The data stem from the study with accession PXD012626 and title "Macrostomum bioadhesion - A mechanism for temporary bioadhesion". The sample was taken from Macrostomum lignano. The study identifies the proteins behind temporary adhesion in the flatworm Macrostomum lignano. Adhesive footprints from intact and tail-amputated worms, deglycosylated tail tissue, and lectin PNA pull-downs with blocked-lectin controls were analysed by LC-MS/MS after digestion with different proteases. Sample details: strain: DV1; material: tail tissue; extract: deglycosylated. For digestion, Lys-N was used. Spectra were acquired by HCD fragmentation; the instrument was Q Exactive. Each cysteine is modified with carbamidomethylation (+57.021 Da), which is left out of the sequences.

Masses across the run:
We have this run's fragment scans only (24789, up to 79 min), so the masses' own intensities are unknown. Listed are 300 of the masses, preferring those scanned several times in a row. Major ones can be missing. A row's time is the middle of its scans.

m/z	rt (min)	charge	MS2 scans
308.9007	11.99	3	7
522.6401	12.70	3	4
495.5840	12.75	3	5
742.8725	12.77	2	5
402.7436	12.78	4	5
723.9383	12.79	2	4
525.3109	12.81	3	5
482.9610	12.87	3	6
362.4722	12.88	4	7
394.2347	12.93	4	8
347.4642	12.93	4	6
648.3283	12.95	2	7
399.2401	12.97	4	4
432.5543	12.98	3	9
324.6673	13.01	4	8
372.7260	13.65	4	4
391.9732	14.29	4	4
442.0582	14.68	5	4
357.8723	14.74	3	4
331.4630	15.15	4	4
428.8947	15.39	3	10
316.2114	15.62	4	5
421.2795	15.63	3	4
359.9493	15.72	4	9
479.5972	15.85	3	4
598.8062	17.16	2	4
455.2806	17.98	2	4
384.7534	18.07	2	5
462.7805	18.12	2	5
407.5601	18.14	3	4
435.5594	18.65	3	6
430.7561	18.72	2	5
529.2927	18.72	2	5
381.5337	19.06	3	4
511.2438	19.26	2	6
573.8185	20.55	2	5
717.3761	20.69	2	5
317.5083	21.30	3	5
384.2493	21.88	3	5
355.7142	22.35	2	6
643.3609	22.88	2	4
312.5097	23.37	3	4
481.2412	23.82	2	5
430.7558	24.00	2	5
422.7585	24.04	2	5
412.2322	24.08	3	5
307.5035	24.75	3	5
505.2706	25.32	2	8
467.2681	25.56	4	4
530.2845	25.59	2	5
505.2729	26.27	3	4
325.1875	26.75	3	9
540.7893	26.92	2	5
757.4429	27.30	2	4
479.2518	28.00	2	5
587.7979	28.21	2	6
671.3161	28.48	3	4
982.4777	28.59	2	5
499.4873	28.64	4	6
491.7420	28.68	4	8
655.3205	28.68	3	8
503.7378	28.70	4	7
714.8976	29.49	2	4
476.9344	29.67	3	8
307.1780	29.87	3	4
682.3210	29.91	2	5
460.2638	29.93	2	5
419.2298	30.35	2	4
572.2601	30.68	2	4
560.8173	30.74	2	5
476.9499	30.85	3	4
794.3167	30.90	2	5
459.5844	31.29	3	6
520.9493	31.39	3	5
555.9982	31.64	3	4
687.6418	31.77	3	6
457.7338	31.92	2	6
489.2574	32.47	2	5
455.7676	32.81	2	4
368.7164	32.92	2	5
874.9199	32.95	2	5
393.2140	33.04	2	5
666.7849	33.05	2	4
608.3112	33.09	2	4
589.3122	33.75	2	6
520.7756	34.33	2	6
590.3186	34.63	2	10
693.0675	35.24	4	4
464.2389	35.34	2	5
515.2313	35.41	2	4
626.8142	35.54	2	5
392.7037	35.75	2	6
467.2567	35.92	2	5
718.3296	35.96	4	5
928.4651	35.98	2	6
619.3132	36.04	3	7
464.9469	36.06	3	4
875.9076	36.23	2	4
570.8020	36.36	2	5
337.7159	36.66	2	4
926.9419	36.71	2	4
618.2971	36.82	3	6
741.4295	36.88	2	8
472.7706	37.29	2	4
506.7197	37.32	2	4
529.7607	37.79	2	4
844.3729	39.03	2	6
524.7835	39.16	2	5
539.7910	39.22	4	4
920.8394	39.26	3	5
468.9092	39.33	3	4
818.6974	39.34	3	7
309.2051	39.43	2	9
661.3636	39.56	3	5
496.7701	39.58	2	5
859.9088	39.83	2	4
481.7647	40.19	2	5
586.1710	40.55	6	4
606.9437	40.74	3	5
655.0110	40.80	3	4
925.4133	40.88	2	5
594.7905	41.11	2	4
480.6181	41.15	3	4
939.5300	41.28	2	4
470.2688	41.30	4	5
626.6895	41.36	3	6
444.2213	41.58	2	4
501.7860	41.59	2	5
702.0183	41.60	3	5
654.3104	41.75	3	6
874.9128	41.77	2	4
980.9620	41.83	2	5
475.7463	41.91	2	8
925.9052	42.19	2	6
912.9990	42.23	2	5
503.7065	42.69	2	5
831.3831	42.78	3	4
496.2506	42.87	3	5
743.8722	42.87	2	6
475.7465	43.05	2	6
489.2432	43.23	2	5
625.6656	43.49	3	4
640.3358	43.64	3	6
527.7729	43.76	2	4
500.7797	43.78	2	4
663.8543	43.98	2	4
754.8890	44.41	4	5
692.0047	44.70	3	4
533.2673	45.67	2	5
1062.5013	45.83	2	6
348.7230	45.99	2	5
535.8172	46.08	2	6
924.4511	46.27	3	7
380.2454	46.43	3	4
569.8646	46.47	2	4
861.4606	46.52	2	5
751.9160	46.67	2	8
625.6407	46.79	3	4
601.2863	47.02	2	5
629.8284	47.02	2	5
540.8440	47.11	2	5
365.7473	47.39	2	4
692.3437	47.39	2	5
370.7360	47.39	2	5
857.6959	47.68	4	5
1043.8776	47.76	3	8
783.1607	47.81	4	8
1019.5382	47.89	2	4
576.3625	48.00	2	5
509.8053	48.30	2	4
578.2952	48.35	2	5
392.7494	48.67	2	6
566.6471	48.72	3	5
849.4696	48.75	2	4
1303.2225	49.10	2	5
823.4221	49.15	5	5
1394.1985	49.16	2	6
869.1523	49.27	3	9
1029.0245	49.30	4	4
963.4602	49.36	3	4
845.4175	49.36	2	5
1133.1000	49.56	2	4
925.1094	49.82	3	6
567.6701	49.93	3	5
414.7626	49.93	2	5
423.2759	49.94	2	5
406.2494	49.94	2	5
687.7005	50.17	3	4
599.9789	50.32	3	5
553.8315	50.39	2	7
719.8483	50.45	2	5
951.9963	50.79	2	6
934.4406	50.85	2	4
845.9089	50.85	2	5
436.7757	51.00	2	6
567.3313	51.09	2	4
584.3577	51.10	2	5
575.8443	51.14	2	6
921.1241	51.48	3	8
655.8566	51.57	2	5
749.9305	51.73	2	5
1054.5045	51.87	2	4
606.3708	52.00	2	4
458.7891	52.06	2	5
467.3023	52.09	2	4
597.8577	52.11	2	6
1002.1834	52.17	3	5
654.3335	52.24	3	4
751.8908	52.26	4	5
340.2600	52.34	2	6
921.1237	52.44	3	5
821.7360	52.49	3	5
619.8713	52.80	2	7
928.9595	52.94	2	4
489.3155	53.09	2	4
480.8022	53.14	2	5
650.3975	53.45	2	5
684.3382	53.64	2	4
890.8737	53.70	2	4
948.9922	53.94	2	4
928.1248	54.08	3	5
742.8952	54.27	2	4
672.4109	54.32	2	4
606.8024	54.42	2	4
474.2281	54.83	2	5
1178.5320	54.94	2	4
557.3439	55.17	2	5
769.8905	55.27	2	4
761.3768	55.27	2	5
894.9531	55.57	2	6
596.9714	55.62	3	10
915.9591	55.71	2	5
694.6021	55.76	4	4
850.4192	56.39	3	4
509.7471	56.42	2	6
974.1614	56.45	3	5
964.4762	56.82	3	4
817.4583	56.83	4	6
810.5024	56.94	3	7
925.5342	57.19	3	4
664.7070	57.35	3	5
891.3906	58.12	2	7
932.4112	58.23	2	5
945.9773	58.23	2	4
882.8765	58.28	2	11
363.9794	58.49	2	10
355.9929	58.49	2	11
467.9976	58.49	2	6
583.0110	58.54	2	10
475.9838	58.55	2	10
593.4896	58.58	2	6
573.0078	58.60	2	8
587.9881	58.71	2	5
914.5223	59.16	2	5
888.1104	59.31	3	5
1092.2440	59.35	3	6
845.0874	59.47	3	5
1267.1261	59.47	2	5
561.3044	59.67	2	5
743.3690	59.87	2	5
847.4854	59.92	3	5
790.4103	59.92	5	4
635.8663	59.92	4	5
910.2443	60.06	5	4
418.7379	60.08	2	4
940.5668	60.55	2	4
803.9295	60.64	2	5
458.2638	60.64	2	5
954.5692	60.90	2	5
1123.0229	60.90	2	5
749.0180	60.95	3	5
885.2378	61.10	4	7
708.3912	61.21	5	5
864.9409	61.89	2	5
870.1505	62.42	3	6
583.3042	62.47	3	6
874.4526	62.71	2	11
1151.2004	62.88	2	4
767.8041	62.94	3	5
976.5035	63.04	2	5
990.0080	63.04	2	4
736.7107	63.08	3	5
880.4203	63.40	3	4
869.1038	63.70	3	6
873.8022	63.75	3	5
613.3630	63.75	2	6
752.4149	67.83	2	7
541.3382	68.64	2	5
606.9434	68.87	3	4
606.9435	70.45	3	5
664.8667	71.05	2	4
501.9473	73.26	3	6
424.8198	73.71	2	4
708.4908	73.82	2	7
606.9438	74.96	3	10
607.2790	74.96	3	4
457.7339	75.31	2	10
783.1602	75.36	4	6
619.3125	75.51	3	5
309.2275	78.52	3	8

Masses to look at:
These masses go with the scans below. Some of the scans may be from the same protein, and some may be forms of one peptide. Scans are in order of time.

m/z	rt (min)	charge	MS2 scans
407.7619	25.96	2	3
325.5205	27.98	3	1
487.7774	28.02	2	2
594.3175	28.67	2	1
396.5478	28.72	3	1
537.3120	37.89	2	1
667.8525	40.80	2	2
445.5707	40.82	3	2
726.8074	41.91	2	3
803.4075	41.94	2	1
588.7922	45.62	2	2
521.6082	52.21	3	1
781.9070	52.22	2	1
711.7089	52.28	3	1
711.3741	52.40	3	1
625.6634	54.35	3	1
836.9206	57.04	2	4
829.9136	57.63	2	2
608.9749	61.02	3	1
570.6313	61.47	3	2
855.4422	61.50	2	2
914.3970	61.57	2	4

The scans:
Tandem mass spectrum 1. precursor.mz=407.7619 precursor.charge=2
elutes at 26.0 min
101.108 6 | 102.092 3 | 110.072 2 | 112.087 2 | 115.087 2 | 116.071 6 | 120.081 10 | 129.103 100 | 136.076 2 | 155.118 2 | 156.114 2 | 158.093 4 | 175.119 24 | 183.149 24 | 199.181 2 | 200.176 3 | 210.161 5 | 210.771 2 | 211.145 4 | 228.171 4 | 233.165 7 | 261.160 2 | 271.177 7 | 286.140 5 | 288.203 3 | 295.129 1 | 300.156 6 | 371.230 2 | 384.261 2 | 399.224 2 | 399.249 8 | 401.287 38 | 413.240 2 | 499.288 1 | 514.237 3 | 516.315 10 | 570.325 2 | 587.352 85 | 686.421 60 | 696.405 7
ID: KVADLLR [high, 99%]
Ion assignments: 587.352 = y5+; 686.421 = y6+; 401.287 = y3+; 175.119 = y1+; 516.315 = y4+; 399.249 = p-NH3++; 271.177 = y2-NH3+; 300.156 = int ADL; 101.108 = a1+; 210.161 = b2-H2O+; 286.140 = int VAD; 228.171 = b2+; 211.145 = b2-NH3+; 158.093 = y1-NH3+; 200.176 = a2+; 288.203 = y2+; 384.261 = y3-NH3+; 413.240 = int ADLL; 570.325 = y5-NH3+; 112.087 = imm. R-NH3; 399.224 = int VADL; 499.288 = y4-NH3+

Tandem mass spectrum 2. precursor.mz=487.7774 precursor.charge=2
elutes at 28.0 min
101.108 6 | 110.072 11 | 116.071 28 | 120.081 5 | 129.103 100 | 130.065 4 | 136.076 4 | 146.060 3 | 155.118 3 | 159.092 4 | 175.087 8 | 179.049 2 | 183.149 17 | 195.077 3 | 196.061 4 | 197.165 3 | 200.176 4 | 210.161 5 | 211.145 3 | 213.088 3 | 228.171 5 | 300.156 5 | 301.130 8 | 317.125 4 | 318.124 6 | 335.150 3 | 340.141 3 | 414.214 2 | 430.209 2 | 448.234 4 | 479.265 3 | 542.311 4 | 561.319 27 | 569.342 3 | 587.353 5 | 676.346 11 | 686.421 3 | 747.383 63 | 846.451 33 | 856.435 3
Relative to scan 1, this peptide measures about 160.03 Da heavier. Recurring here: that scan's b2+. Shifted by that mass: scan 1's y1+ to 335.150 (y2+ here), y2+ to 448.234 (y3+ here), y3+ to 561.319 (y4+ here), y4+ to 676.346 (y5+ here), y5+ to 747.383 (y6+ here).
ID: KVADLLRC [high, 99%]
Ion assignments: 747.383 = y6+; 846.451 = y7+; 561.319 = y4+; 676.346 = y5+; 101.108 = a1+; 318.124 = y2-NH3+; 228.171 = b2+; 300.156 = int ADL; 210.161 = b2-H2O+; 448.234 = y3+; 200.176 = a2+; 211.145 = b2-NH3+; 335.150 = y2+; 479.265 = p-NH3++; 179.049 = y1+

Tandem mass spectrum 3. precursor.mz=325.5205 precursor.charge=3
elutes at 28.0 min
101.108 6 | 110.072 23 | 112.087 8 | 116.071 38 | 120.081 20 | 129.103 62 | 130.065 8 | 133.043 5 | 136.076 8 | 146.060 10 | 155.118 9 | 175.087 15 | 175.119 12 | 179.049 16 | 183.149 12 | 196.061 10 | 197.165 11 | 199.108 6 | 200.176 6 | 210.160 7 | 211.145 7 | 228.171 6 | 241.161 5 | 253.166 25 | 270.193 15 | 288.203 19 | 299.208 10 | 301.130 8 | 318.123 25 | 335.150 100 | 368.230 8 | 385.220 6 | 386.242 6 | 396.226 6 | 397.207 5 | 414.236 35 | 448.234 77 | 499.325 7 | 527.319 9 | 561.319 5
Same neutral mass as scan 2, in a different charge state and at about the same time. Shared peaks include that scan's b2+, y1+, y2+, y3+ and y4+.
ID: KVADLLRC [high, 99%]
Ion assignments: 335.150 = y2+; 448.234 = y3+; 414.236 = b4+; 318.123 = y2-NH3+; 179.049 = y1+; 270.193 = int LR; 299.208 = b3+; 527.319 = b5+; 112.087 = imm. R-NH3; 211.145 = b2-NH3+; 499.325 = a5+; 210.160 = b2-H2O+; 199.108 = b4-NH3++; 228.171 = b2+; 386.242 = a4+; 396.226 = b4-H2O+; 200.176 = a2+; 101.108 = a1+; 397.207 = b4-NH3+; 561.319 = y4+; 133.043 = imm. C(cam)

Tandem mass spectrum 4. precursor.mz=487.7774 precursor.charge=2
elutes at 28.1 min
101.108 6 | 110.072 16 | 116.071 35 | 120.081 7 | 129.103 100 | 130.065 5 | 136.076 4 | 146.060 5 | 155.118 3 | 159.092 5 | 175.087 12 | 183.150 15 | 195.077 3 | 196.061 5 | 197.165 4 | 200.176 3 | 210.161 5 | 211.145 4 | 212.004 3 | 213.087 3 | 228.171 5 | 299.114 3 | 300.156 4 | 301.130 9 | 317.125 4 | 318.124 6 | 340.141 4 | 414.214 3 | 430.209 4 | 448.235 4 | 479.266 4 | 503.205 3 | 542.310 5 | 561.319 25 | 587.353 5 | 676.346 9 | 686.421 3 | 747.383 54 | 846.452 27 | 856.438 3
The same precursor as scan 2 and at about the same time. Shared peaks include that scan's b2+, y3+, y4+, y5+, y6+ and y7+.
ID: KVADLLRC [high, 99%]
Ion assignments: 747.383 = y6+; 846.452 = y7+; 561.319 = y4+; 676.346 = y5+; 101.108 = a1+; 318.124 = y2-NH3+; 228.171 = b2+; 210.161 = b2-H2O+; 448.235 = y3+; 300.156 = int ADL; 211.145 = b2-NH3+; 479.266 = p-NH3++; 200.176 = a2+

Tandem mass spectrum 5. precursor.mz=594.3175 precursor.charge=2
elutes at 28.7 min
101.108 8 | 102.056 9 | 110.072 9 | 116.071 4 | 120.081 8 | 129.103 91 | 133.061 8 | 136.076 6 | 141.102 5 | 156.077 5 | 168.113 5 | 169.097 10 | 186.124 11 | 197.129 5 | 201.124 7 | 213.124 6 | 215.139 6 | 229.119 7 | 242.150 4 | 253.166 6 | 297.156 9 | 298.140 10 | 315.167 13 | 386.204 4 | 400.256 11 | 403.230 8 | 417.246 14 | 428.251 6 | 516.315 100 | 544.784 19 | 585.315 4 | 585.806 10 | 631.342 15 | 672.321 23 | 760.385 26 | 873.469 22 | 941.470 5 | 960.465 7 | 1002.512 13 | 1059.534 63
ID: KGEIEDIREV [high, 99%]
Ion assignments: 516.315 = y4+; 1059.534 = y9+; 760.385 = y6+; 672.321 = b6+; 873.469 = y7+; 631.342 = y5+; 315.167 = b3+; 1002.512 = y8+; 186.124 = b2+; 400.256 = a4+; 169.097 = b2-NH3+; 298.140 = b3-NH3+; 585.806 = p-NH3++; 297.156 = b3-H2O+; 102.056 = imm. E; 101.108 = a1+; 403.230 = y3+; 229.119 = y2-H2O+; 428.251 = b4+; 168.113 = b2-H2O+; 585.315 = p-H2O++; 386.204 = y3-NH3+

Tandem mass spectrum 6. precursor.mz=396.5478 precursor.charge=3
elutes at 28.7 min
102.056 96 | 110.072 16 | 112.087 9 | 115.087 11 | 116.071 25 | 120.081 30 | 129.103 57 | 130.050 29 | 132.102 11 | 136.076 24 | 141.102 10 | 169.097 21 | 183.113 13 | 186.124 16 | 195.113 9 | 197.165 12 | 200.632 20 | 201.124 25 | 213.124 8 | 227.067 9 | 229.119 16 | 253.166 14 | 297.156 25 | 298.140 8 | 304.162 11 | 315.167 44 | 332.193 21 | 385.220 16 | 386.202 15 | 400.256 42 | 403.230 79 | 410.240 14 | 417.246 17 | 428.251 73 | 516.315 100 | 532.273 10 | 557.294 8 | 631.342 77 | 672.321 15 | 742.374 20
The same neutral mass as scan 5, in a different charge state and at about the same time. Shared peaks include that scan's b2+, b3+, b4+, b6+, y3+, y4+ and y5+.
ID: KGEIEDIREV [high, 99%]
Ion assignments: 516.315 = y4+; 102.056 = imm. E; 403.230 = y3+; 631.342 = y5+; 428.251 = b4+; 315.167 = b3+; 400.256 = a4+; 297.156 = b3-H2O+; 169.097 = b2-NH3+; 742.374 = y6-H2O+; 229.119 = y2-H2O+; 186.124 = b2+; 385.220 = y3-H2O+; 386.202 = y3-NH3+; 672.321 = b6+; 410.240 = b4-H2O+; 112.087 = imm. R-NH3; 557.294 = b5+; 298.140 = b3-NH3+

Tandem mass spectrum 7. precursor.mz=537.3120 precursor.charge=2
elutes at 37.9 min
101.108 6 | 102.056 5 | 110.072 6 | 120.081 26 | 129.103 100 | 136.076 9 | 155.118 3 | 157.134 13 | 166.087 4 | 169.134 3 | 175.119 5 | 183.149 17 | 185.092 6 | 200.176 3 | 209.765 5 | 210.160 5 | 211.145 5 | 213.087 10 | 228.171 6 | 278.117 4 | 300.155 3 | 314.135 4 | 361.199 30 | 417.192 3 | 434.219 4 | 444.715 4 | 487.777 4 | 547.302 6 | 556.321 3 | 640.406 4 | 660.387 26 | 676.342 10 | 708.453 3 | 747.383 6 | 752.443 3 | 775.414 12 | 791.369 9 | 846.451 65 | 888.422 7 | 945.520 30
Against scan 2, the neutral mass is about 99.07 Da heavier. Shared peaks include scan 2's b2+. Moved by the same mass: that scan's y1+ to 278.117 (y2+ here), y2+ to 434.219 (y3+ here), y3+ to 547.302 (y4+ here), y4+ to 660.387 (y5+ here), y5+ to 775.414 (y6+ here).
ID: KVADLLRCV [high, 99%]
Ion assignments: 846.451 = y7+; 945.520 = y8+; 660.387 = y5+; 775.414 = y6+; 547.302 = y4+; 228.171 = b2+; 101.108 = a1+; 211.145 = b2-NH3+; 210.160 = b2-H2O+; 640.406 = b6+; 434.219 = y3+; 278.117 = y2+; 300.155 = int ADL; 417.192 = y3-NH3+; 200.176 = a2+

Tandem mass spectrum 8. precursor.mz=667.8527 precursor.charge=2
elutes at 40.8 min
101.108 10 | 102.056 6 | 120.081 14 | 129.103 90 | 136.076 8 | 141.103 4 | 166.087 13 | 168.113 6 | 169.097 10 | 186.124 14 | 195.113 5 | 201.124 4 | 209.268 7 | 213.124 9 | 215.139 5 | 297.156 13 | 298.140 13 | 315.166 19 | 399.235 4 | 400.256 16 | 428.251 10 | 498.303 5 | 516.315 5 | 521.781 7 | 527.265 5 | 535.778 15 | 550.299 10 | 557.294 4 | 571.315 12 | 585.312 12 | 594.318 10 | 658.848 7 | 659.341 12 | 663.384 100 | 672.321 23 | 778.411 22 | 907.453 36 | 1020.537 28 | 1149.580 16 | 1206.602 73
Compared with scan 6, this peptide measures about 147.07 Da heavier. Shared peaks include scan 6's b2+, b3+, b4+, b5+ and b6+. Moved by the same mass: that scan's y3+ to 550.299 (y4+ here), y4+ to 663.384 (y5+ here), y5+ to 778.411 (y6+ here).
ID: KGEIEDIREVF [high, 99%]
Ion assignments: 663.384 = y5+; 1206.602 = y10+; 907.453 = y7+; 1020.537 = y8+; 672.321 = b6+; 778.411 = y6+; 315.166 = b3+; 1149.580 = y9+; 400.256 = a4+; 535.778 = b9++; 186.124 = b2+; 120.081 = imm. F; 298.140 = b3-NH3+; 297.156 = b3-H2O+; 166.087 = y1+; 585.312 = b10++; 659.341 = p-NH3++; 428.251 = b4+; 550.299 = y4+; 101.108 = a1+; 169.097 = b2-NH3+; 658.848 = p-H2O++; 102.056 = imm. E; 168.113 = b2-H2O+; 498.303 = int IREV; 527.265 = b9-NH3++; 399.235 = int IRE; 557.294 = b5+

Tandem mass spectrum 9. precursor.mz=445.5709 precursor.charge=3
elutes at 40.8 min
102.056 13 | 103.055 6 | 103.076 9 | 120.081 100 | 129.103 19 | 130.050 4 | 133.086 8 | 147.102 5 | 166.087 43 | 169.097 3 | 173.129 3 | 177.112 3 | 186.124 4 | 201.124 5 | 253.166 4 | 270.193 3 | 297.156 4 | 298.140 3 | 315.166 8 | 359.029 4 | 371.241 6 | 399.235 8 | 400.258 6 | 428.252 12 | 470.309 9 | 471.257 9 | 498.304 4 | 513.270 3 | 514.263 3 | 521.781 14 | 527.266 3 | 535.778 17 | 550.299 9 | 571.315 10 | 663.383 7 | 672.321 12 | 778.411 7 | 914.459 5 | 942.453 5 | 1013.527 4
Same neutral mass as scan 8, at another charge and at about the same time. Recurring here: scan 8's b3+, b4+, b6+, b9++, y1+, y4+, y5+ and y6+.
ID: KGEIEDIREVF [high, 99%]
Ion assignments: 120.081 = imm. F; 166.087 = y1+; 535.778 = b9++; 102.056 = imm. E; 428.252 = b4+; 672.321 = b6+; 550.299 = y4+; 471.257 = b8++; 399.235 = int IRE; 315.166 = b3+; 663.383 = y5+; 778.411 = y6+; 400.258 = a4+; 297.156 = b3-H2O+; 498.304 = int IREV; 186.124 = b2+; 527.266 = b9-NH3++; 514.263 = int EDIR; 270.193 = int IR; 298.140 = b3-NH3+; 169.097 = b2-NH3+

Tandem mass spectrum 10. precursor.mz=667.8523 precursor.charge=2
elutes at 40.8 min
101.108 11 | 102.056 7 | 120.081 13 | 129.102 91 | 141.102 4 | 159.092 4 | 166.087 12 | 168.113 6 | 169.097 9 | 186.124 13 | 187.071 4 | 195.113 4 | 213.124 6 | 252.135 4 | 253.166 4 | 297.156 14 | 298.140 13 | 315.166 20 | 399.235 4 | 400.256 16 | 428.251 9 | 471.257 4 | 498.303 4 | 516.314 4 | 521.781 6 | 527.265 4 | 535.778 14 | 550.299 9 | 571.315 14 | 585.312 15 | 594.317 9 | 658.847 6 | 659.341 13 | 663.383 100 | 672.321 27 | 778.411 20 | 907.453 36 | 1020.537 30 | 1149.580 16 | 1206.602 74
The same precursor as scan 8 and at about the same time. The peaks in common include that scan's y1+, y4+, y5+, y6+, y7+, y8+, y9+ and y10+.
ID: KGEIEDIREVF [high, 99%]
Ion assignments: 663.383 = y5+; 1206.602 = y10+; 907.453 = y7+; 1020.537 = y8+; 672.321 = b6+; 315.166 = b3+; 778.411 = y6+; 400.256 = a4+; 1149.580 = y9+; 585.312 = b10++; 535.778 = b9++; 297.156 = b3-H2O+; 186.124 = b2+; 298.140 = b3-NH3+; 659.341 = p-NH3++; 120.081 = imm. F; 166.087 = y1+; 101.108 = a1+; 428.251 = b4+; 169.097 = b2-NH3+; 550.299 = y4+; 102.056 = imm. E; 658.847 = p-H2O++; 168.113 = b2-H2O+; 471.257 = b8++; 527.265 = b9-NH3++; 498.303 = int IREV; 187.071 = int GE; 399.235 = int IRE

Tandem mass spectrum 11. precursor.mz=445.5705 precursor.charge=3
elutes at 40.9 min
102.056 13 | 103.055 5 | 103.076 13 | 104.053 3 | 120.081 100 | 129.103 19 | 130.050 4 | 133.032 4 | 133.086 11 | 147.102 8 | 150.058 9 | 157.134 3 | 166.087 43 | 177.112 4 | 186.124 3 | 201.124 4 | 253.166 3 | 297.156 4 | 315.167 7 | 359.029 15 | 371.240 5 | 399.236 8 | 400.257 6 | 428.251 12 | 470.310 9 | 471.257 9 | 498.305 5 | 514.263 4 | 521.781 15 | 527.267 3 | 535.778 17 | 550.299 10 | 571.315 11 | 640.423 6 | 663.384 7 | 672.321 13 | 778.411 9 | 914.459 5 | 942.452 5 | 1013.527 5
Same neutral mass as scan 10, at another charge and at about the same time. Recurring here: that scan's b4+, b6+, b8++, b9++, y1+, y4+, y5+ and y6+.
ID: KGEIEDIREVF [high, 99%]
Ion assignments: 120.081 = imm. F; 166.087 = y1+; 535.778 = b9++; 102.056 = imm. E; 672.321 = b6+; 428.251 = b4+; 550.299 = y4+; 471.257 = b8++; 778.411 = y6+; 399.236 = int IRE; 663.384 = y5+; 315.167 = b3+; 400.257 = a4+; 498.305 = int IREV; 297.156 = b3-H2O+; 514.263 = int EDIR; 527.267 = b9-NH3++; 186.124 = b2+

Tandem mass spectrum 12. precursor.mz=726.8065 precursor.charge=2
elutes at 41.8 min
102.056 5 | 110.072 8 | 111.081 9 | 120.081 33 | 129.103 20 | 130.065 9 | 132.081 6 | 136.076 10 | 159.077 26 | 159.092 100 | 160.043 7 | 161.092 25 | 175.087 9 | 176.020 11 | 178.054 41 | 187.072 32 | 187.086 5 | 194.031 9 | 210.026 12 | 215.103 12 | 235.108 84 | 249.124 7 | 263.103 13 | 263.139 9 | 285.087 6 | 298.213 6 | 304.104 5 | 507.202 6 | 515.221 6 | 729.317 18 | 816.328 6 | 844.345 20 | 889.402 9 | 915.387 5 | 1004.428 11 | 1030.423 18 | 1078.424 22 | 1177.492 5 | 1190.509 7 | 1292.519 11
ID: DFWDGRDGEVDAA [high, 99%]
Ion assignments: 159.092 = imm. W; 235.108 = a2+; 120.081 = imm. F; 187.072 = int GE; 159.077 = int GE-CO; 161.092 = y2+; 1078.424 = b9+; 263.103 = b2+; 215.103 = int VD; 1004.428 = y10+; 1292.519 = b11+; 889.402 = y9+; 1190.509 = y11+; 1177.492 = b10+; 102.056 = imm. E

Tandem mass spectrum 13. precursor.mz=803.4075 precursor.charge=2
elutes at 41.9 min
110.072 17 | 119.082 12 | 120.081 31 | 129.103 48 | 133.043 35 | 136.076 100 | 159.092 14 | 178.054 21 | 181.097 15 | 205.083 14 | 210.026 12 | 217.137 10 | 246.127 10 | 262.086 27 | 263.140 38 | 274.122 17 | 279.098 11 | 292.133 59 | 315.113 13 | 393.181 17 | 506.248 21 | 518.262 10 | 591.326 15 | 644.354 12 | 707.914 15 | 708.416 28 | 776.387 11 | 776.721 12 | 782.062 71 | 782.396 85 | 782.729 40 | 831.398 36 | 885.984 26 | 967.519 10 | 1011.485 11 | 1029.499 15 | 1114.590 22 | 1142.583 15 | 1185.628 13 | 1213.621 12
ID: LRCVGMNPTIATCL [fairly high, 90%]
Ion assignments: 292.133 = y2+; 831.398 = b7+; 133.043 = imm. C(cam); 1114.590 = a10+; 506.248 = b9-H2O++; 393.181 = y3+; 274.122 = y2-H2O+; 1029.499 = b9+; 1142.583 = b10+; 1185.628 = a11+; 1213.621 = b11+; 1011.485 = b9-H2O+

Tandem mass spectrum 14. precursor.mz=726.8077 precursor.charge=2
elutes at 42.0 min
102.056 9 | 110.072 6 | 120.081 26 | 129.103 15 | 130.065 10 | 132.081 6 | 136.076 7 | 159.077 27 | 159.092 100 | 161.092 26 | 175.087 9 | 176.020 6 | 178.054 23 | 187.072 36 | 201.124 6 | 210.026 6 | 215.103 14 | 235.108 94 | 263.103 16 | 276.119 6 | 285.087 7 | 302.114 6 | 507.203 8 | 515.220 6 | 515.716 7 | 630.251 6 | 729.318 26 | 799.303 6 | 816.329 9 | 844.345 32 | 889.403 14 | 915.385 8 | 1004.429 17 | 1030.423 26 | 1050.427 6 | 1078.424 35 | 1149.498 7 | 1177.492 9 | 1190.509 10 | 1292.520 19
Same precursor as scan 12 and at about the same time. Recurring here: scan 12's b2+, b9+, b10+, b11+, y2+, y9+, y10+ and y11+.
ID: DFWDGRDGEVDAA [high, 99%]
Ion assignments: 159.092 = imm. W; 235.108 = a2+; 187.072 = int GE; 1078.424 = b9+; 159.077 = int GE-CO; 161.092 = y2+; 120.081 = imm. F; 1292.520 = b11+; 1004.429 = y10+; 263.103 = b2+; 889.403 = y9+; 215.103 = int VD; 1190.509 = y11+; 1177.492 = b10+; 102.056 = imm. E; 1149.498 = a10+; 1050.427 = a9+; 302.114 = int WD; 276.119 = y3+

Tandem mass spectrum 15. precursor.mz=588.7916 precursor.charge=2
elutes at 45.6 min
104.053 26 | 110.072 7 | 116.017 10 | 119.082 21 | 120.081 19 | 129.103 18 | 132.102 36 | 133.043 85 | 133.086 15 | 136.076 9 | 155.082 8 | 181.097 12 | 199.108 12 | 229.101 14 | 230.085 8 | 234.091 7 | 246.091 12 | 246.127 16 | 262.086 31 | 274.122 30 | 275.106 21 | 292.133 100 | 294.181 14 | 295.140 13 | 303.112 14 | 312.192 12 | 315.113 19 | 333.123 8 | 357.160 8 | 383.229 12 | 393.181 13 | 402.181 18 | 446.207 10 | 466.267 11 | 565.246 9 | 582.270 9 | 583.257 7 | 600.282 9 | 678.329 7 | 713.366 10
Against scan 13, the neutral mass is about 429.23 Da lighter. Shared peaks include scan 13's y2+ and y3+. Moved by the same mass: scan 13's b9+ to 600.282 (b6+ here), b10+ to 713.366 (b7+ here).
ID: VGMNPTIATCL [high, 99%]
Ion assignments: 292.133 = y2+; 133.043 = imm. C(cam); 132.102 = y1+; 274.122 = y2-H2O+; 104.053 = imm. M; 315.113 = int ATC-H2O; 129.103 = a2+; 402.181 = b4+; 303.112 = int GMN; 294.181 = int PTI-H2O; 393.181 = y3+; 312.192 = int PTI; 383.229 = int PTIA; 713.366 = b7+; 446.207 = y4-H2O+; 582.270 = b6-H2O+; 600.282 = b6+; 333.123 = int ATC; 583.257 = b6-NH3+

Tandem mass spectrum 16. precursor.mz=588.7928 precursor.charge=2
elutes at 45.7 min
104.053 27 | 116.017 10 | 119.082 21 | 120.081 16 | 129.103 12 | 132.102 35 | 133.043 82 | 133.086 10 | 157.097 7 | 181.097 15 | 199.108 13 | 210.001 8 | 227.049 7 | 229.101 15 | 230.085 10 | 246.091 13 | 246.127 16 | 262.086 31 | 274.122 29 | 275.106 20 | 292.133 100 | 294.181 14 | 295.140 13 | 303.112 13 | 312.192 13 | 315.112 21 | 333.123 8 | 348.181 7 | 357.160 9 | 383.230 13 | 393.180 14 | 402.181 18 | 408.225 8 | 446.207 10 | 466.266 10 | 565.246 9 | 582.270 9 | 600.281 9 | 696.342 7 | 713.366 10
The same precursor as scan 15 and at about the same time. Recurring here: scan 15's b4+, b6+, b7+, y1+, y2+ and y3+.
ID: VGMNPTIATCL [high, 99%]
Ion assignments: 292.133 = y2+; 133.043 = imm. C(cam); 132.102 = y1+; 274.122 = y2-H2O+; 104.053 = imm. M; 315.112 = int ATC-H2O; 402.181 = b4+; 294.181 = int PTI-H2O; 393.180 = y3+; 312.192 = int PTI; 383.230 = int PTIA; 303.112 = int GMN; 129.103 = a2+; 713.366 = b7+; 446.207 = y4-H2O+; 600.281 = b6+; 582.270 = b6-H2O+; 333.123 = int ATC; 696.342 = b7-NH3+; 157.097 = b2+

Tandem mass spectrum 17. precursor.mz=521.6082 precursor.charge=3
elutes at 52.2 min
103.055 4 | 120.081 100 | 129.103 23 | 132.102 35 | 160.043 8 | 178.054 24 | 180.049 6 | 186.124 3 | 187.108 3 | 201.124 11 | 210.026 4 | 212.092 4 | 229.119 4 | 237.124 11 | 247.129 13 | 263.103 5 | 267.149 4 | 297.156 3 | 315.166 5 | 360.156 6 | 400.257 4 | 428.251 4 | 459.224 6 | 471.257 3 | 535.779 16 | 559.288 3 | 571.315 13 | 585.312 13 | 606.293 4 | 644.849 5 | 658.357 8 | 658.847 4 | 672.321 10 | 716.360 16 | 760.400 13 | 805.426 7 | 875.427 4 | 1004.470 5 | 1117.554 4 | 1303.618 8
Against scan 9, this peptide measures about 228.11 Da heavier. Recurring here: scan 9's b2+, b3+, b4+, b6+, b8++ and b9++.
ID: KGEIEDIREVFDL [high, 99%]
Ion assignments: 120.081 = imm. F; 132.102 = y1+; 716.360 = b12++; 535.779 = b9++; 760.400 = y6-H2O+; 585.312 = b10++; 247.129 = y2+; 672.321 = b6+; 263.103 = int FD; 315.166 = b3+; 658.847 = b11++; 428.251 = b4+; 229.119 = y2-H2O+; 400.257 = a4+; 1117.554 = y9-H2O+; 297.156 = b3-H2O+; 471.257 = b8++; 186.124 = b2+

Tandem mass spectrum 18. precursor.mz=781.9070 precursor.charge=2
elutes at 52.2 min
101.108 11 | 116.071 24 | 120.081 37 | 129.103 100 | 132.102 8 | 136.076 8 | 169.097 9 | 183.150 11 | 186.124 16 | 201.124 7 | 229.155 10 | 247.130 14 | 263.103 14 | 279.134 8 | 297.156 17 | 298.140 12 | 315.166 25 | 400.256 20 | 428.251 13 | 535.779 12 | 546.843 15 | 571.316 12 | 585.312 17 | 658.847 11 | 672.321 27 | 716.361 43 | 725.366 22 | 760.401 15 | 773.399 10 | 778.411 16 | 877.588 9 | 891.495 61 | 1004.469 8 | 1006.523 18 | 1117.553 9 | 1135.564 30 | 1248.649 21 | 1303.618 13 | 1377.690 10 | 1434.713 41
Same neutral mass as scan 17, at another charge and at about the same time. Recurring here: that scan's b4+, b6+, b9++, b10++, b11++, b12++, y1+ and y2+.
ID: KGEIEDIREVFDL [high, 99%]
Ion assignments: 891.495 = y7+; 716.361 = b12++; 1434.713 = y12+; 120.081 = imm. F; 1135.564 = y9+; 672.321 = b6+; 315.166 = b3+; 1248.649 = y10+; 400.256 = a4+; 1006.523 = y8+; 297.156 = b3-H2O+; 585.312 = b10++; 186.124 = b2+; 778.411 = y6+; 760.401 = y6-H2O+; 263.103 = int FD; 247.130 = y2+; 428.251 = b4+; 535.779 = b9++; 298.140 = b3-NH3+; 101.108 = a1+; 658.847 = b11++; 773.399 = p-NH3++; 1377.690 = y11+; 169.097 = b2-NH3+; 1117.553 = y9-H2O+; 132.102 = y1+

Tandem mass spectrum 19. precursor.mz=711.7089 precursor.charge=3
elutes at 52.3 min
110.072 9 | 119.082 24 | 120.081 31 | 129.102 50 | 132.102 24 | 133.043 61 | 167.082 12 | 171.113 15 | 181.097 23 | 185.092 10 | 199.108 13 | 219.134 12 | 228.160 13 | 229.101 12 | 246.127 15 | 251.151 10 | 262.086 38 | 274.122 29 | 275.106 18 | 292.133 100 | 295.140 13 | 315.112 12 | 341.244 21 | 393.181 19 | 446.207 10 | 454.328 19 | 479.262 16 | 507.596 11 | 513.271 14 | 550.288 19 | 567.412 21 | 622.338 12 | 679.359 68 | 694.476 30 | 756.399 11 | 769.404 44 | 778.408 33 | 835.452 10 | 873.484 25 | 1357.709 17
ID: KVADLLRCVGMNPTIATCL via the M+1 peak [fairly high, 90%]
Ion assignments: 292.133 = y2+; 679.359 = b12++; 133.043 = imm. C(cam); 769.404 = b14-H2O++; 778.408 = b14++; 274.122 = y2-H2O+; 132.102 = y1+; 393.181 = y3+; 1357.709 = b12+; 199.108 = b4-NH3++; 622.338 = b11++; 446.207 = y4-H2O+

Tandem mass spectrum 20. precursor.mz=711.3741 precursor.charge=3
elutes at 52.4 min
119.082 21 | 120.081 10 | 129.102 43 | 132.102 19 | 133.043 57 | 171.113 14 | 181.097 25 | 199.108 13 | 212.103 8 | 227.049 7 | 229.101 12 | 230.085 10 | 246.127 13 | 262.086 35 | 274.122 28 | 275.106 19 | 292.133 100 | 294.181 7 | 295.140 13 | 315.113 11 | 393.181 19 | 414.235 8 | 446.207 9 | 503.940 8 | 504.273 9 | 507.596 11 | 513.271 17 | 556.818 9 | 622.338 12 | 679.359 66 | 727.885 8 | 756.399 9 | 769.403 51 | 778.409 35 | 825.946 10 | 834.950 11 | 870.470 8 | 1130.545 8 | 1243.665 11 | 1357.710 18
Compared with scan 13, the neutral mass is about 526.30 Da heavier. The peaks in common include scan 13's y2+ and y3+. Moved by the same mass: scan 13's b7+ to 1357.710 (b12+ here).
ID: KVADLLRCVGMNPTIATCL [high, 99%]
Ion assignments: 292.133 = y2+; 679.359 = b12++; 133.043 = imm. C(cam); 769.403 = b14-H2O++; 262.086 = int TC; 778.409 = b14++; 274.122 = y2-H2O+; 393.181 = y3+; 132.102 = y1+; 1357.710 = b12+; 171.113 = int VA; 199.108 = b4-NH3++; 622.338 = b11++; 1243.665 = b11+; 834.950 = b15++; 825.946 = b15-H2O++; 446.207 = y4-H2O+; 556.818 = b10++; 727.885 = b13++; 414.235 = b4+; 870.470 = b16++; 212.103 = int NP

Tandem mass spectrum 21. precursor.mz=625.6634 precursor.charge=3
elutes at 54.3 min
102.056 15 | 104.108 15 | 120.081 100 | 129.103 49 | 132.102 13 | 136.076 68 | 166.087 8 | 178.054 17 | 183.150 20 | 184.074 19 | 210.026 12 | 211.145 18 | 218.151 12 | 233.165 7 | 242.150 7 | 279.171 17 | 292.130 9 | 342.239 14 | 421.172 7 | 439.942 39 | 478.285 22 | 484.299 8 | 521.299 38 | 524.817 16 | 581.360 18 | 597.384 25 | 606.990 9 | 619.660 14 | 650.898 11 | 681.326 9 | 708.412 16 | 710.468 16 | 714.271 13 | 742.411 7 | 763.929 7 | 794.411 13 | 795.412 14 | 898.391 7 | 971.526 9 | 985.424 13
ID: KFEEFLPIYQEVMKA via the M+3 peak [low, 60%]
Ion assignments: 120.081 = imm. F; 136.076 = imm. Y; 102.056 = imm. E; 795.412 = b6+ M+1; 794.411 = b6+; 218.151 = y2+; 681.326 = b5+; 421.172 = int YQE

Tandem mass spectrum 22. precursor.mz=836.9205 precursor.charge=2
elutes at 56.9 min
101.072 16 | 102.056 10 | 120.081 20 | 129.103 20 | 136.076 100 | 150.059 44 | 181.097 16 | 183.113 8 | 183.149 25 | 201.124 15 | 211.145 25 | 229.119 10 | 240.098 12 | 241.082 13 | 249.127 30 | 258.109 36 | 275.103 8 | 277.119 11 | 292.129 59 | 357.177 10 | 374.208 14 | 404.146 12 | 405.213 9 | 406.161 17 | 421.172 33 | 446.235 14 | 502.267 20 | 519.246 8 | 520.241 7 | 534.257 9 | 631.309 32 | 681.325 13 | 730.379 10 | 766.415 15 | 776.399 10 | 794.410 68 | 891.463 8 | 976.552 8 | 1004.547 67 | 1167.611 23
ID: KFEEFLPIYQEVM [high, 99%]
Ion assignments: 136.076 = imm. Y; 794.410 = b6+; 1004.547 = b8+; 292.129 = int YQ; 150.059 = y1+; 258.109 = int QE; 421.172 = int YQE; 631.309 = int PIYQE; 249.127 = y2+; 211.145 = int LP; 183.149 = int LP-CO; 1167.611 = b9+; 120.081 = imm. F; 502.267 = int PIYQ; 406.161 = int FEE; 101.072 = imm. Q; 201.124 = int EV-CO; 766.415 = a6+; 374.208 = int PIY; 446.235 = b7++; 681.325 = b5+; 240.098 = int QE-H2O; 277.119 = int FE; 776.399 = b6-H2O+; 357.177 = int QEV; 102.056 = imm. E; 730.379 = int PIYQEV; 229.119 = int EV; 534.257 = b4+; 405.213 = b3+; 976.552 = a8+; 891.463 = b7+; 519.246 = int EEFL; 520.241 = int YQEV

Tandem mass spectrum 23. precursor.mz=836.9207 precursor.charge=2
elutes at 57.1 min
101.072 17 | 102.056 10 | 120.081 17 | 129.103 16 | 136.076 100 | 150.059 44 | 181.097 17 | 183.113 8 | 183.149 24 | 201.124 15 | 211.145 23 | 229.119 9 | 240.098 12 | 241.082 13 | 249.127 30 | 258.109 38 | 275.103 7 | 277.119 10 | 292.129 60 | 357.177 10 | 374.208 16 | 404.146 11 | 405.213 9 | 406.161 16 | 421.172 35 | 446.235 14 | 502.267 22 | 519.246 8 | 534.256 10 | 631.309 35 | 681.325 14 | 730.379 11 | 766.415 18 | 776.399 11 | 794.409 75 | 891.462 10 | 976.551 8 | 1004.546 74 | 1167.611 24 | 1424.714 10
The same precursor as scan 22 and at about the same time. The peaks in common include scan 22's b5+, b6+, b7+, b7++, b8+, b9+, y1+ and y2+.
ID: KFEEFLPIYQEVM [high, 99%]
Ion assignments: 136.076 = imm. Y; 794.409 = b6+; 1004.546 = b8+; 292.129 = int YQ; 150.059 = y1+; 258.109 = int QE; 421.172 = int YQE; 631.309 = int PIYQE; 249.127 = y2+; 183.149 = int LP-CO; 1167.611 = b9+; 211.145 = int LP; 502.267 = int PIYQ; 766.415 = a6+; 120.081 = imm. F; 101.072 = imm. Q; 406.161 = int FEE; 374.208 = int PIY; 201.124 = int EV-CO; 446.235 = b7++; 681.325 = b5+; 240.098 = int QE-H2O; 730.379 = int PIYQEV; 776.399 = b6-H2O+; 357.177 = int QEV; 1424.714 = b11+; 277.119 = int FE; 102.056 = imm. E; 534.256 = b4+; 891.462 = b7+; 405.213 = b3+; 229.119 = int EV; 976.551 = a8+; 519.246 = int EEFL

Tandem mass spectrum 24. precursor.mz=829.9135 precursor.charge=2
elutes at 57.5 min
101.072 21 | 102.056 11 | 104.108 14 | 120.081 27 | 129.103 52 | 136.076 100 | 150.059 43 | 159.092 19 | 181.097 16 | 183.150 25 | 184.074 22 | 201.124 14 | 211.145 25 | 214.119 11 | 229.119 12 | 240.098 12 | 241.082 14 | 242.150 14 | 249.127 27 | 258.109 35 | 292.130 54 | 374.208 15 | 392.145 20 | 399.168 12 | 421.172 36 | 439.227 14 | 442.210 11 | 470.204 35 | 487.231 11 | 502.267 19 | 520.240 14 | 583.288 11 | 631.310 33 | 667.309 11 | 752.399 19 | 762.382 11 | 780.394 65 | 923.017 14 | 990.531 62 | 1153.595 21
ID: KFDEFLPIYQEVM [high, 99%]
Ion assignments: 136.076 = imm. Y; 780.394 = b6+; 990.531 = b8+; 150.059 = y1+; 421.172 = int YQE; 631.310 = int PIYQE; 249.127 = y2+; 120.081 = imm. F; 1153.595 = b9+; 101.072 = imm. Q; 392.145 = int FDE; 502.267 = int PIYQ; 752.399 = a6+; 374.208 = int PIY; 439.227 = b7++; 520.240 = b4+; 102.056 = imm. E; 667.309 = b5+; 762.382 = b6-H2O+

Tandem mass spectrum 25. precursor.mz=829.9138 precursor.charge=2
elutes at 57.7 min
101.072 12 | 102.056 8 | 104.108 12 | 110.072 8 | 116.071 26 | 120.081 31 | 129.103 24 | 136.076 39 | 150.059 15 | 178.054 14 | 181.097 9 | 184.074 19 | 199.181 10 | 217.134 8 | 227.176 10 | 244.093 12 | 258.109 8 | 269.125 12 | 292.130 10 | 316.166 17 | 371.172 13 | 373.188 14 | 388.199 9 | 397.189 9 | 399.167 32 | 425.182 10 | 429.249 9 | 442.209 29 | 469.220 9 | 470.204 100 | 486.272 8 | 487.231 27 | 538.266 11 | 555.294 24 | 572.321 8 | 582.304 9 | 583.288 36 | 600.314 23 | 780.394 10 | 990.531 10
Same precursor as scan 24 and at about the same time. Recurring here: that scan's b6+, b8+ and y1+.
ID: KFDEFLPIYQEVM [fairly high, 90%]
Ion assignments: 136.076 = imm. Y; 120.081 = imm. F; 150.059 = y1+; 373.188 = b3-H2O+; 101.072 = imm. Q; 990.531 = b8+; 780.394 = b6+; 102.056 = imm. E

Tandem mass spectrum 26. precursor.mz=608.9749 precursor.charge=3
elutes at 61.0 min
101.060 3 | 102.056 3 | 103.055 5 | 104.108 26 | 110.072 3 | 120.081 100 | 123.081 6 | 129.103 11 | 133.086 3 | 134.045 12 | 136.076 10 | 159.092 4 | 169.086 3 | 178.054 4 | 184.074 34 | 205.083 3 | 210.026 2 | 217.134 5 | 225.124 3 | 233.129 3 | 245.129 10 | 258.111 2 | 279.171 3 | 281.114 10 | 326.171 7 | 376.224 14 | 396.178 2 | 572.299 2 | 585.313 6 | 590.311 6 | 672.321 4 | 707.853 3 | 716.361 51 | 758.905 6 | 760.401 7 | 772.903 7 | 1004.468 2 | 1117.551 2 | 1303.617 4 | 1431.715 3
Compared with scan 17, the neutral mass is about 262.10 Da heavier. The peaks in common include scan 17's b6+, b10++ and b12++.
ID: KGEIEDIREVFDLFD [fairly high, 90%]
Ion assignments: 120.081 = imm. F; 716.361 = b12++; 134.045 = y1+; 281.114 = y2+; 772.903 = b13++; 585.313 = b10++; 672.321 = b6+; 1431.715 = b12+; 707.853 = b12-NH3++; 102.056 = imm. E

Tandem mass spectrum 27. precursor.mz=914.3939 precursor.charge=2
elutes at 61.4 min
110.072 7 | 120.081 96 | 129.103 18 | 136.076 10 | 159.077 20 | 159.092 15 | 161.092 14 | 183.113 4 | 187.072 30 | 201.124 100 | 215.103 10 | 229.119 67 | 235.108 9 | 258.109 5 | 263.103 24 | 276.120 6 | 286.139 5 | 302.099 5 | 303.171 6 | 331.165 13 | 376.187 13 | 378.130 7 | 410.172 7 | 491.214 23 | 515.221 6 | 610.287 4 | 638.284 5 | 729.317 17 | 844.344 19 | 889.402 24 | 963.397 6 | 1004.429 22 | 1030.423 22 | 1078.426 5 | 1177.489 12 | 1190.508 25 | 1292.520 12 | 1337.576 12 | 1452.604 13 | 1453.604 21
Against scan 14, the neutral mass is about 375.17 Da heavier. The peaks in common include scan 14's y2+, y3+, y9+, y10+ and y11+. Moved by the same mass: that scan's b2+ to 638.284 (b5+ here), b9+ to 1453.604 (b12+ here).
ID: DLFDFWDGRDGEVDAA [high, 99%]
Ion assignments: 201.124 = a2+; 120.081 = imm. F; 229.119 = b2+; 187.072 = int GE; 1190.508 = y11+; 889.402 = y9+; 263.103 = int FD; 491.214 = b4+; 1004.429 = y10+; 1453.604 = b12+; 159.077 = int GE-CO; 159.092 = imm. W; 161.092 = y2+; 376.187 = b3+; 1452.604 = y13+; 1337.576 = y12+; 215.103 = int VD; 235.108 = int FD-CO; 410.172 = int FDF; 276.120 = y3+; 286.139 = int GEV; 638.284 = b5+; 302.099 = int DGE; 258.109 = y3-H2O+; 610.287 = a5+

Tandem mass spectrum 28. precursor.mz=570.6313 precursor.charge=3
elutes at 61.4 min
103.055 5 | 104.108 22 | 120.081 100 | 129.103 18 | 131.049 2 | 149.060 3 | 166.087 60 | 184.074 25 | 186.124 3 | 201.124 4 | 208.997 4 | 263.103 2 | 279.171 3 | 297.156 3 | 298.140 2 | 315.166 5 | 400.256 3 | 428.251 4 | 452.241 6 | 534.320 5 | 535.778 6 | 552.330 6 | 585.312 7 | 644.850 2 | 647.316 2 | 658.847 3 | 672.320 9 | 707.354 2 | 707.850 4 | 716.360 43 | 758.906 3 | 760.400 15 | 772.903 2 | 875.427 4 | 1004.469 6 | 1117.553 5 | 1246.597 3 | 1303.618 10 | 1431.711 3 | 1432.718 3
Against scan 26, the neutral mass is about 115.03 Da lighter. Shared peaks include scan 26's b6+, b10++, b12+, b12++ and b13++. Moved by the same mass: scan 26's y2+ to 166.087 (y1+ here).
ID: KGEIEDIREVFDLF [high, 99%]
Ion assignments: 120.081 = imm. F; 166.087 = y1+; 716.360 = b12++; 672.320 = b6+; 585.312 = b10++; 535.778 = b9++; 315.166 = b3+; 707.850 = b12-NH3++; 428.251 = b4+; 658.847 = b11++; 400.256 = a4+; 279.171 = y2+; 1432.718 = b12+ M+1; 1431.711 = b12+; 186.124 = b2+; 297.156 = b3-H2O+; 263.103 = int FD; 298.140 = b3-NH3+; 707.354 = b12-H2O++; 772.903 = b13++

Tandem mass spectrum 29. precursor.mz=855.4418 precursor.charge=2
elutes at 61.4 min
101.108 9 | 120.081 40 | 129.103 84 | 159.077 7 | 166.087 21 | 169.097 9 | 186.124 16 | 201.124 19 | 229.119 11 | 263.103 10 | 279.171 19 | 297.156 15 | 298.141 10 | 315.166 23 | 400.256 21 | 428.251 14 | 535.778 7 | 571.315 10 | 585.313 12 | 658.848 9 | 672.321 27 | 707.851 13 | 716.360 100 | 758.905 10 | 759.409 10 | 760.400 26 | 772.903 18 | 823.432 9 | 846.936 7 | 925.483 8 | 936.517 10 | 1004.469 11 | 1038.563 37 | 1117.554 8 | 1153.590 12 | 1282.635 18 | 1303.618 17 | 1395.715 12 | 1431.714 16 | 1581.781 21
The same neutral mass as scan 28, in a different charge state and at about the same time. Shared peaks include scan 28's b9++, b10++, b11++, b12+, b12++, b13++, y1+ and y2+.
ID: KGEIEDIREVFDLF [high, 99%]
Ion assignments: 716.360 = b12++; 120.081 = imm. F; 1038.563 = y8+; 672.321 = b6+; 315.166 = b3+; 166.087 = y1+; 400.256 = a4+; 1581.781 = y13+; 201.124 = int DI-CO; 279.171 = y2+; 1282.635 = y10+; 772.903 = b13++; 186.124 = b2+; 1431.714 = b12+; 297.156 = b3-H2O+; 428.251 = b4+; 707.851 = b12-NH3++; 1153.590 = y9+; 1395.715 = y11+; 585.313 = b10++; 229.119 = int DI; 263.103 = int FD; 298.141 = b3-NH3+; 658.848 = b11++; 101.108 = a1+; 169.097 = b2-NH3+; 925.483 = y7+; 535.778 = b9++; 846.936 = p-NH3++

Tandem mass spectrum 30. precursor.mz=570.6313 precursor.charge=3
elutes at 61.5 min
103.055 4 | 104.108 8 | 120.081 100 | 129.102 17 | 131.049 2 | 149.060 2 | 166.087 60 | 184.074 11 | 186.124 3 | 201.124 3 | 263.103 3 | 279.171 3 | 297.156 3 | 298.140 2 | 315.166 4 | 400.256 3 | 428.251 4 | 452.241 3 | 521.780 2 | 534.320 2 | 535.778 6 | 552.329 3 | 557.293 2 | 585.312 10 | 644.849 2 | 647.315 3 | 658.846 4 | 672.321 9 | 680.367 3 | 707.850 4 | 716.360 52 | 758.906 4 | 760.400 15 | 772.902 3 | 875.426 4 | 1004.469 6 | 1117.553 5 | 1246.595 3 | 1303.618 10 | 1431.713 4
Same precursor as scan 28 and at about the same time. Shared peaks include that scan's b9++, b10++, b11++, b12+, b12++, b13++, y1+ and y2+.
ID: KGEIEDIREVFDLF [high, 99%]
Ion assignments: 120.081 = imm. F; 166.087 = y1+; 716.360 = b12++; 585.312 = b10++; 672.321 = b6+; 535.778 = b9++; 707.850 = b12-NH3++; 315.166 = b3+; 658.846 = b11++; 428.251 = b4+; 1431.713 = b12+; 400.256 = a4+; 279.171 = y2+; 772.902 = b13++; 297.156 = b3-H2O+; 186.124 = b2+; 263.103 = int FD; 298.140 = b3-NH3+; 557.293 = b5+

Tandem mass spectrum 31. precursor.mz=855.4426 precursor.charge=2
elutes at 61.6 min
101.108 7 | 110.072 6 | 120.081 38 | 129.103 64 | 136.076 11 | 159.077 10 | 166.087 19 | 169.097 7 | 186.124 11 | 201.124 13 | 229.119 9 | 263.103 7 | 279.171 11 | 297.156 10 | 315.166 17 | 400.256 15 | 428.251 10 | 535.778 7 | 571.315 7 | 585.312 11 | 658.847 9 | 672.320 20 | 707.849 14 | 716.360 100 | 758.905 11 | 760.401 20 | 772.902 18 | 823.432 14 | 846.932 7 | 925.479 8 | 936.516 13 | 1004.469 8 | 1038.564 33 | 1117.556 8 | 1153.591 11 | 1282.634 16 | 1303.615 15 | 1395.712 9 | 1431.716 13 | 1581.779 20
Same neutral mass as scan 28, in a different charge state and at about the same time. The peaks in common include that scan's b9++, b10++, b11++, b12+, b12++, b13++, y1+ and y2+.
ID: KGEIEDIREVFDLF [high, 99%]
Ion assignments: 716.360 = b12++; 120.081 = imm. F; 1038.564 = y8+; 672.320 = b6+; 1581.779 = y13+; 166.087 = y1+; 772.902 = b13++; 315.166 = b3+; 1282.634 = y10+; 400.256 = a4+; 707.849 = b12-NH3++; 1431.716 = b12+; 201.124 = int DI-CO; 186.124 = b2+; 1153.591 = y9+; 279.171 = y2+; 585.312 = b10++; 297.156 = b3-H2O+; 428.251 = b4+; 658.847 = b11++; 1395.712 = y11+; 229.119 = int DI; 925.479 = y7+; 101.108 = a1+; 263.103 = int FD; 169.097 = b2-NH3+; 846.932 = p-NH3++; 535.778 = b9++

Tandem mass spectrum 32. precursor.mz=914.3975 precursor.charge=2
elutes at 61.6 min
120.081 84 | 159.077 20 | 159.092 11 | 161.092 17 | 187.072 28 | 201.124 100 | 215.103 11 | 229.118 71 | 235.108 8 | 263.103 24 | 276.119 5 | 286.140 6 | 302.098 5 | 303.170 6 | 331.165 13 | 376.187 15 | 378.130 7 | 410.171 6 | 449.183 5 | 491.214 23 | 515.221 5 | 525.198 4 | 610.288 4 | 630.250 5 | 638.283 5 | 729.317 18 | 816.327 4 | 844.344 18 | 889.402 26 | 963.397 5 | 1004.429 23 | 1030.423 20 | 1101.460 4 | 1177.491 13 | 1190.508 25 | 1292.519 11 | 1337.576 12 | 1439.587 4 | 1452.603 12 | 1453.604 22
The same precursor as scan 27 and at about the same time. Recurring here: scan 27's b12+, y2+, y3+, y9+, y10+, y11+, y12+ and y13+.
ID: DLFDFWDGRDGEVDAA [high, 99%]
Ion assignments: 201.124 = a2+; 120.081 = imm. F; 229.118 = b2+; 187.072 = int GE; 889.402 = y9+; 1190.508 = y11+; 263.103 = int FD; 491.214 = b4+; 1004.429 = y10+; 1453.604 = b12+; 159.077 = int GE-CO; 161.092 = y2+; 376.187 = b3+; 1337.576 = y12+; 1452.603 = y13+; 215.103 = int VD; 159.092 = imm. W; 235.108 = int FD-CO; 410.171 = int FDF; 286.140 = int GEV; 638.283 = b5+; 276.119 = y3+; 302.098 = int DGE; 449.183 = int DFW; 610.288 = a5+

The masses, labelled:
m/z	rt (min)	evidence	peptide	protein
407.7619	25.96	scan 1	KVADLLR	EF-hand domain-containing protein (A0A267GMP6)
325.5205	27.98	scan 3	KVADLLRC	EF-hand domain-containing protein (A0A267GMP6)
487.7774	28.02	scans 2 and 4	KVADLLRC	EF-hand domain-containing protein (A0A267GMP6)
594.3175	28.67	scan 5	KGEIEDIREV	EF-hand domain-containing protein (A0A267GMP6)
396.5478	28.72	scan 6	KGEIEDIREV	EF-hand domain-containing protein (A0A267GMP6)
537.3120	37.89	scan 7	KVADLLRCV	EF-hand domain-containing protein (A0A267GMP6)
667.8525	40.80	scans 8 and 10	KGEIEDIREVF	EF-hand domain-containing protein (A0A267GMP6)
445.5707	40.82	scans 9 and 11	KGEIEDIREVF	EF-hand domain-containing protein (A0A267GMP6)
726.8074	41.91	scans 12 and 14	DFWDGRDGEVDAA	EF-hand domain-containing protein (A0A267GMP6)
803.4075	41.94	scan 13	LRCVGMNPTIATCL	EF-hand domain-containing protein (A0A267GMP6)
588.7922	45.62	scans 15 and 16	VGMNPTIATCL	EF-hand domain-containing protein (A0A267GMP6)
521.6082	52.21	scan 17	KGEIEDIREVFDL	EF-hand domain-containing protein (A0A267GMP6)
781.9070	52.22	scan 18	KGEIEDIREVFDL	EF-hand domain-containing protein (A0A267GMP6)
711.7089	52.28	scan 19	KVADLLRCVGMNPTIATCL via the M+1 peak	EF-hand domain-containing protein (A0A267GMP6)
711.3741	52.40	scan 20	KVADLLRCVGMNPTIATCL	EF-hand domain-containing protein (A0A267GMP6)
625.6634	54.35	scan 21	KFEEFLPIYQEVMKA via the M+3 peak (uncertain)	EF-hand domain-containing protein (A0A267GMP6), if the peptide is right
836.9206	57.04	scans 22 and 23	KFEEFLPIYQEVM	EF-hand domain-containing protein (A0A267GMP6)
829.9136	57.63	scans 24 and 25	KFDEFLPIYQEVM	a variant or close relative of EF-hand domain-containing protein (A0A267GMP6)
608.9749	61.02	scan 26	KGEIEDIREVFDLFD	EF-hand domain-containing protein (A0A267GMP6)
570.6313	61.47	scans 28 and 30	KGEIEDIREVFDLF	EF-hand domain-containing protein (A0A267GMP6)
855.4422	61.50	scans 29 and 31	KGEIEDIREVFDLF	EF-hand domain-containing protein (A0A267GMP6)
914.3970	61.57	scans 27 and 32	DLFDFWDGRDGEVDAA	EF-hand domain-containing protein (A0A267GMP6)

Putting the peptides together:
- Scans 1, 2, 3, 4, 5, 6, 7, 8, 9, 10, 11, 12, 13, 14, 15, 16, 17, 18, 19, 20, 22, 23, 24, 25, 26, 27, 28, 29, 30, 31 and 32: 15 peptides of EF-hand domain-containing protein (BOX15_Mlig029894g3, A0A267GMP6) or of its close relatives. Scan 21 may belong here too.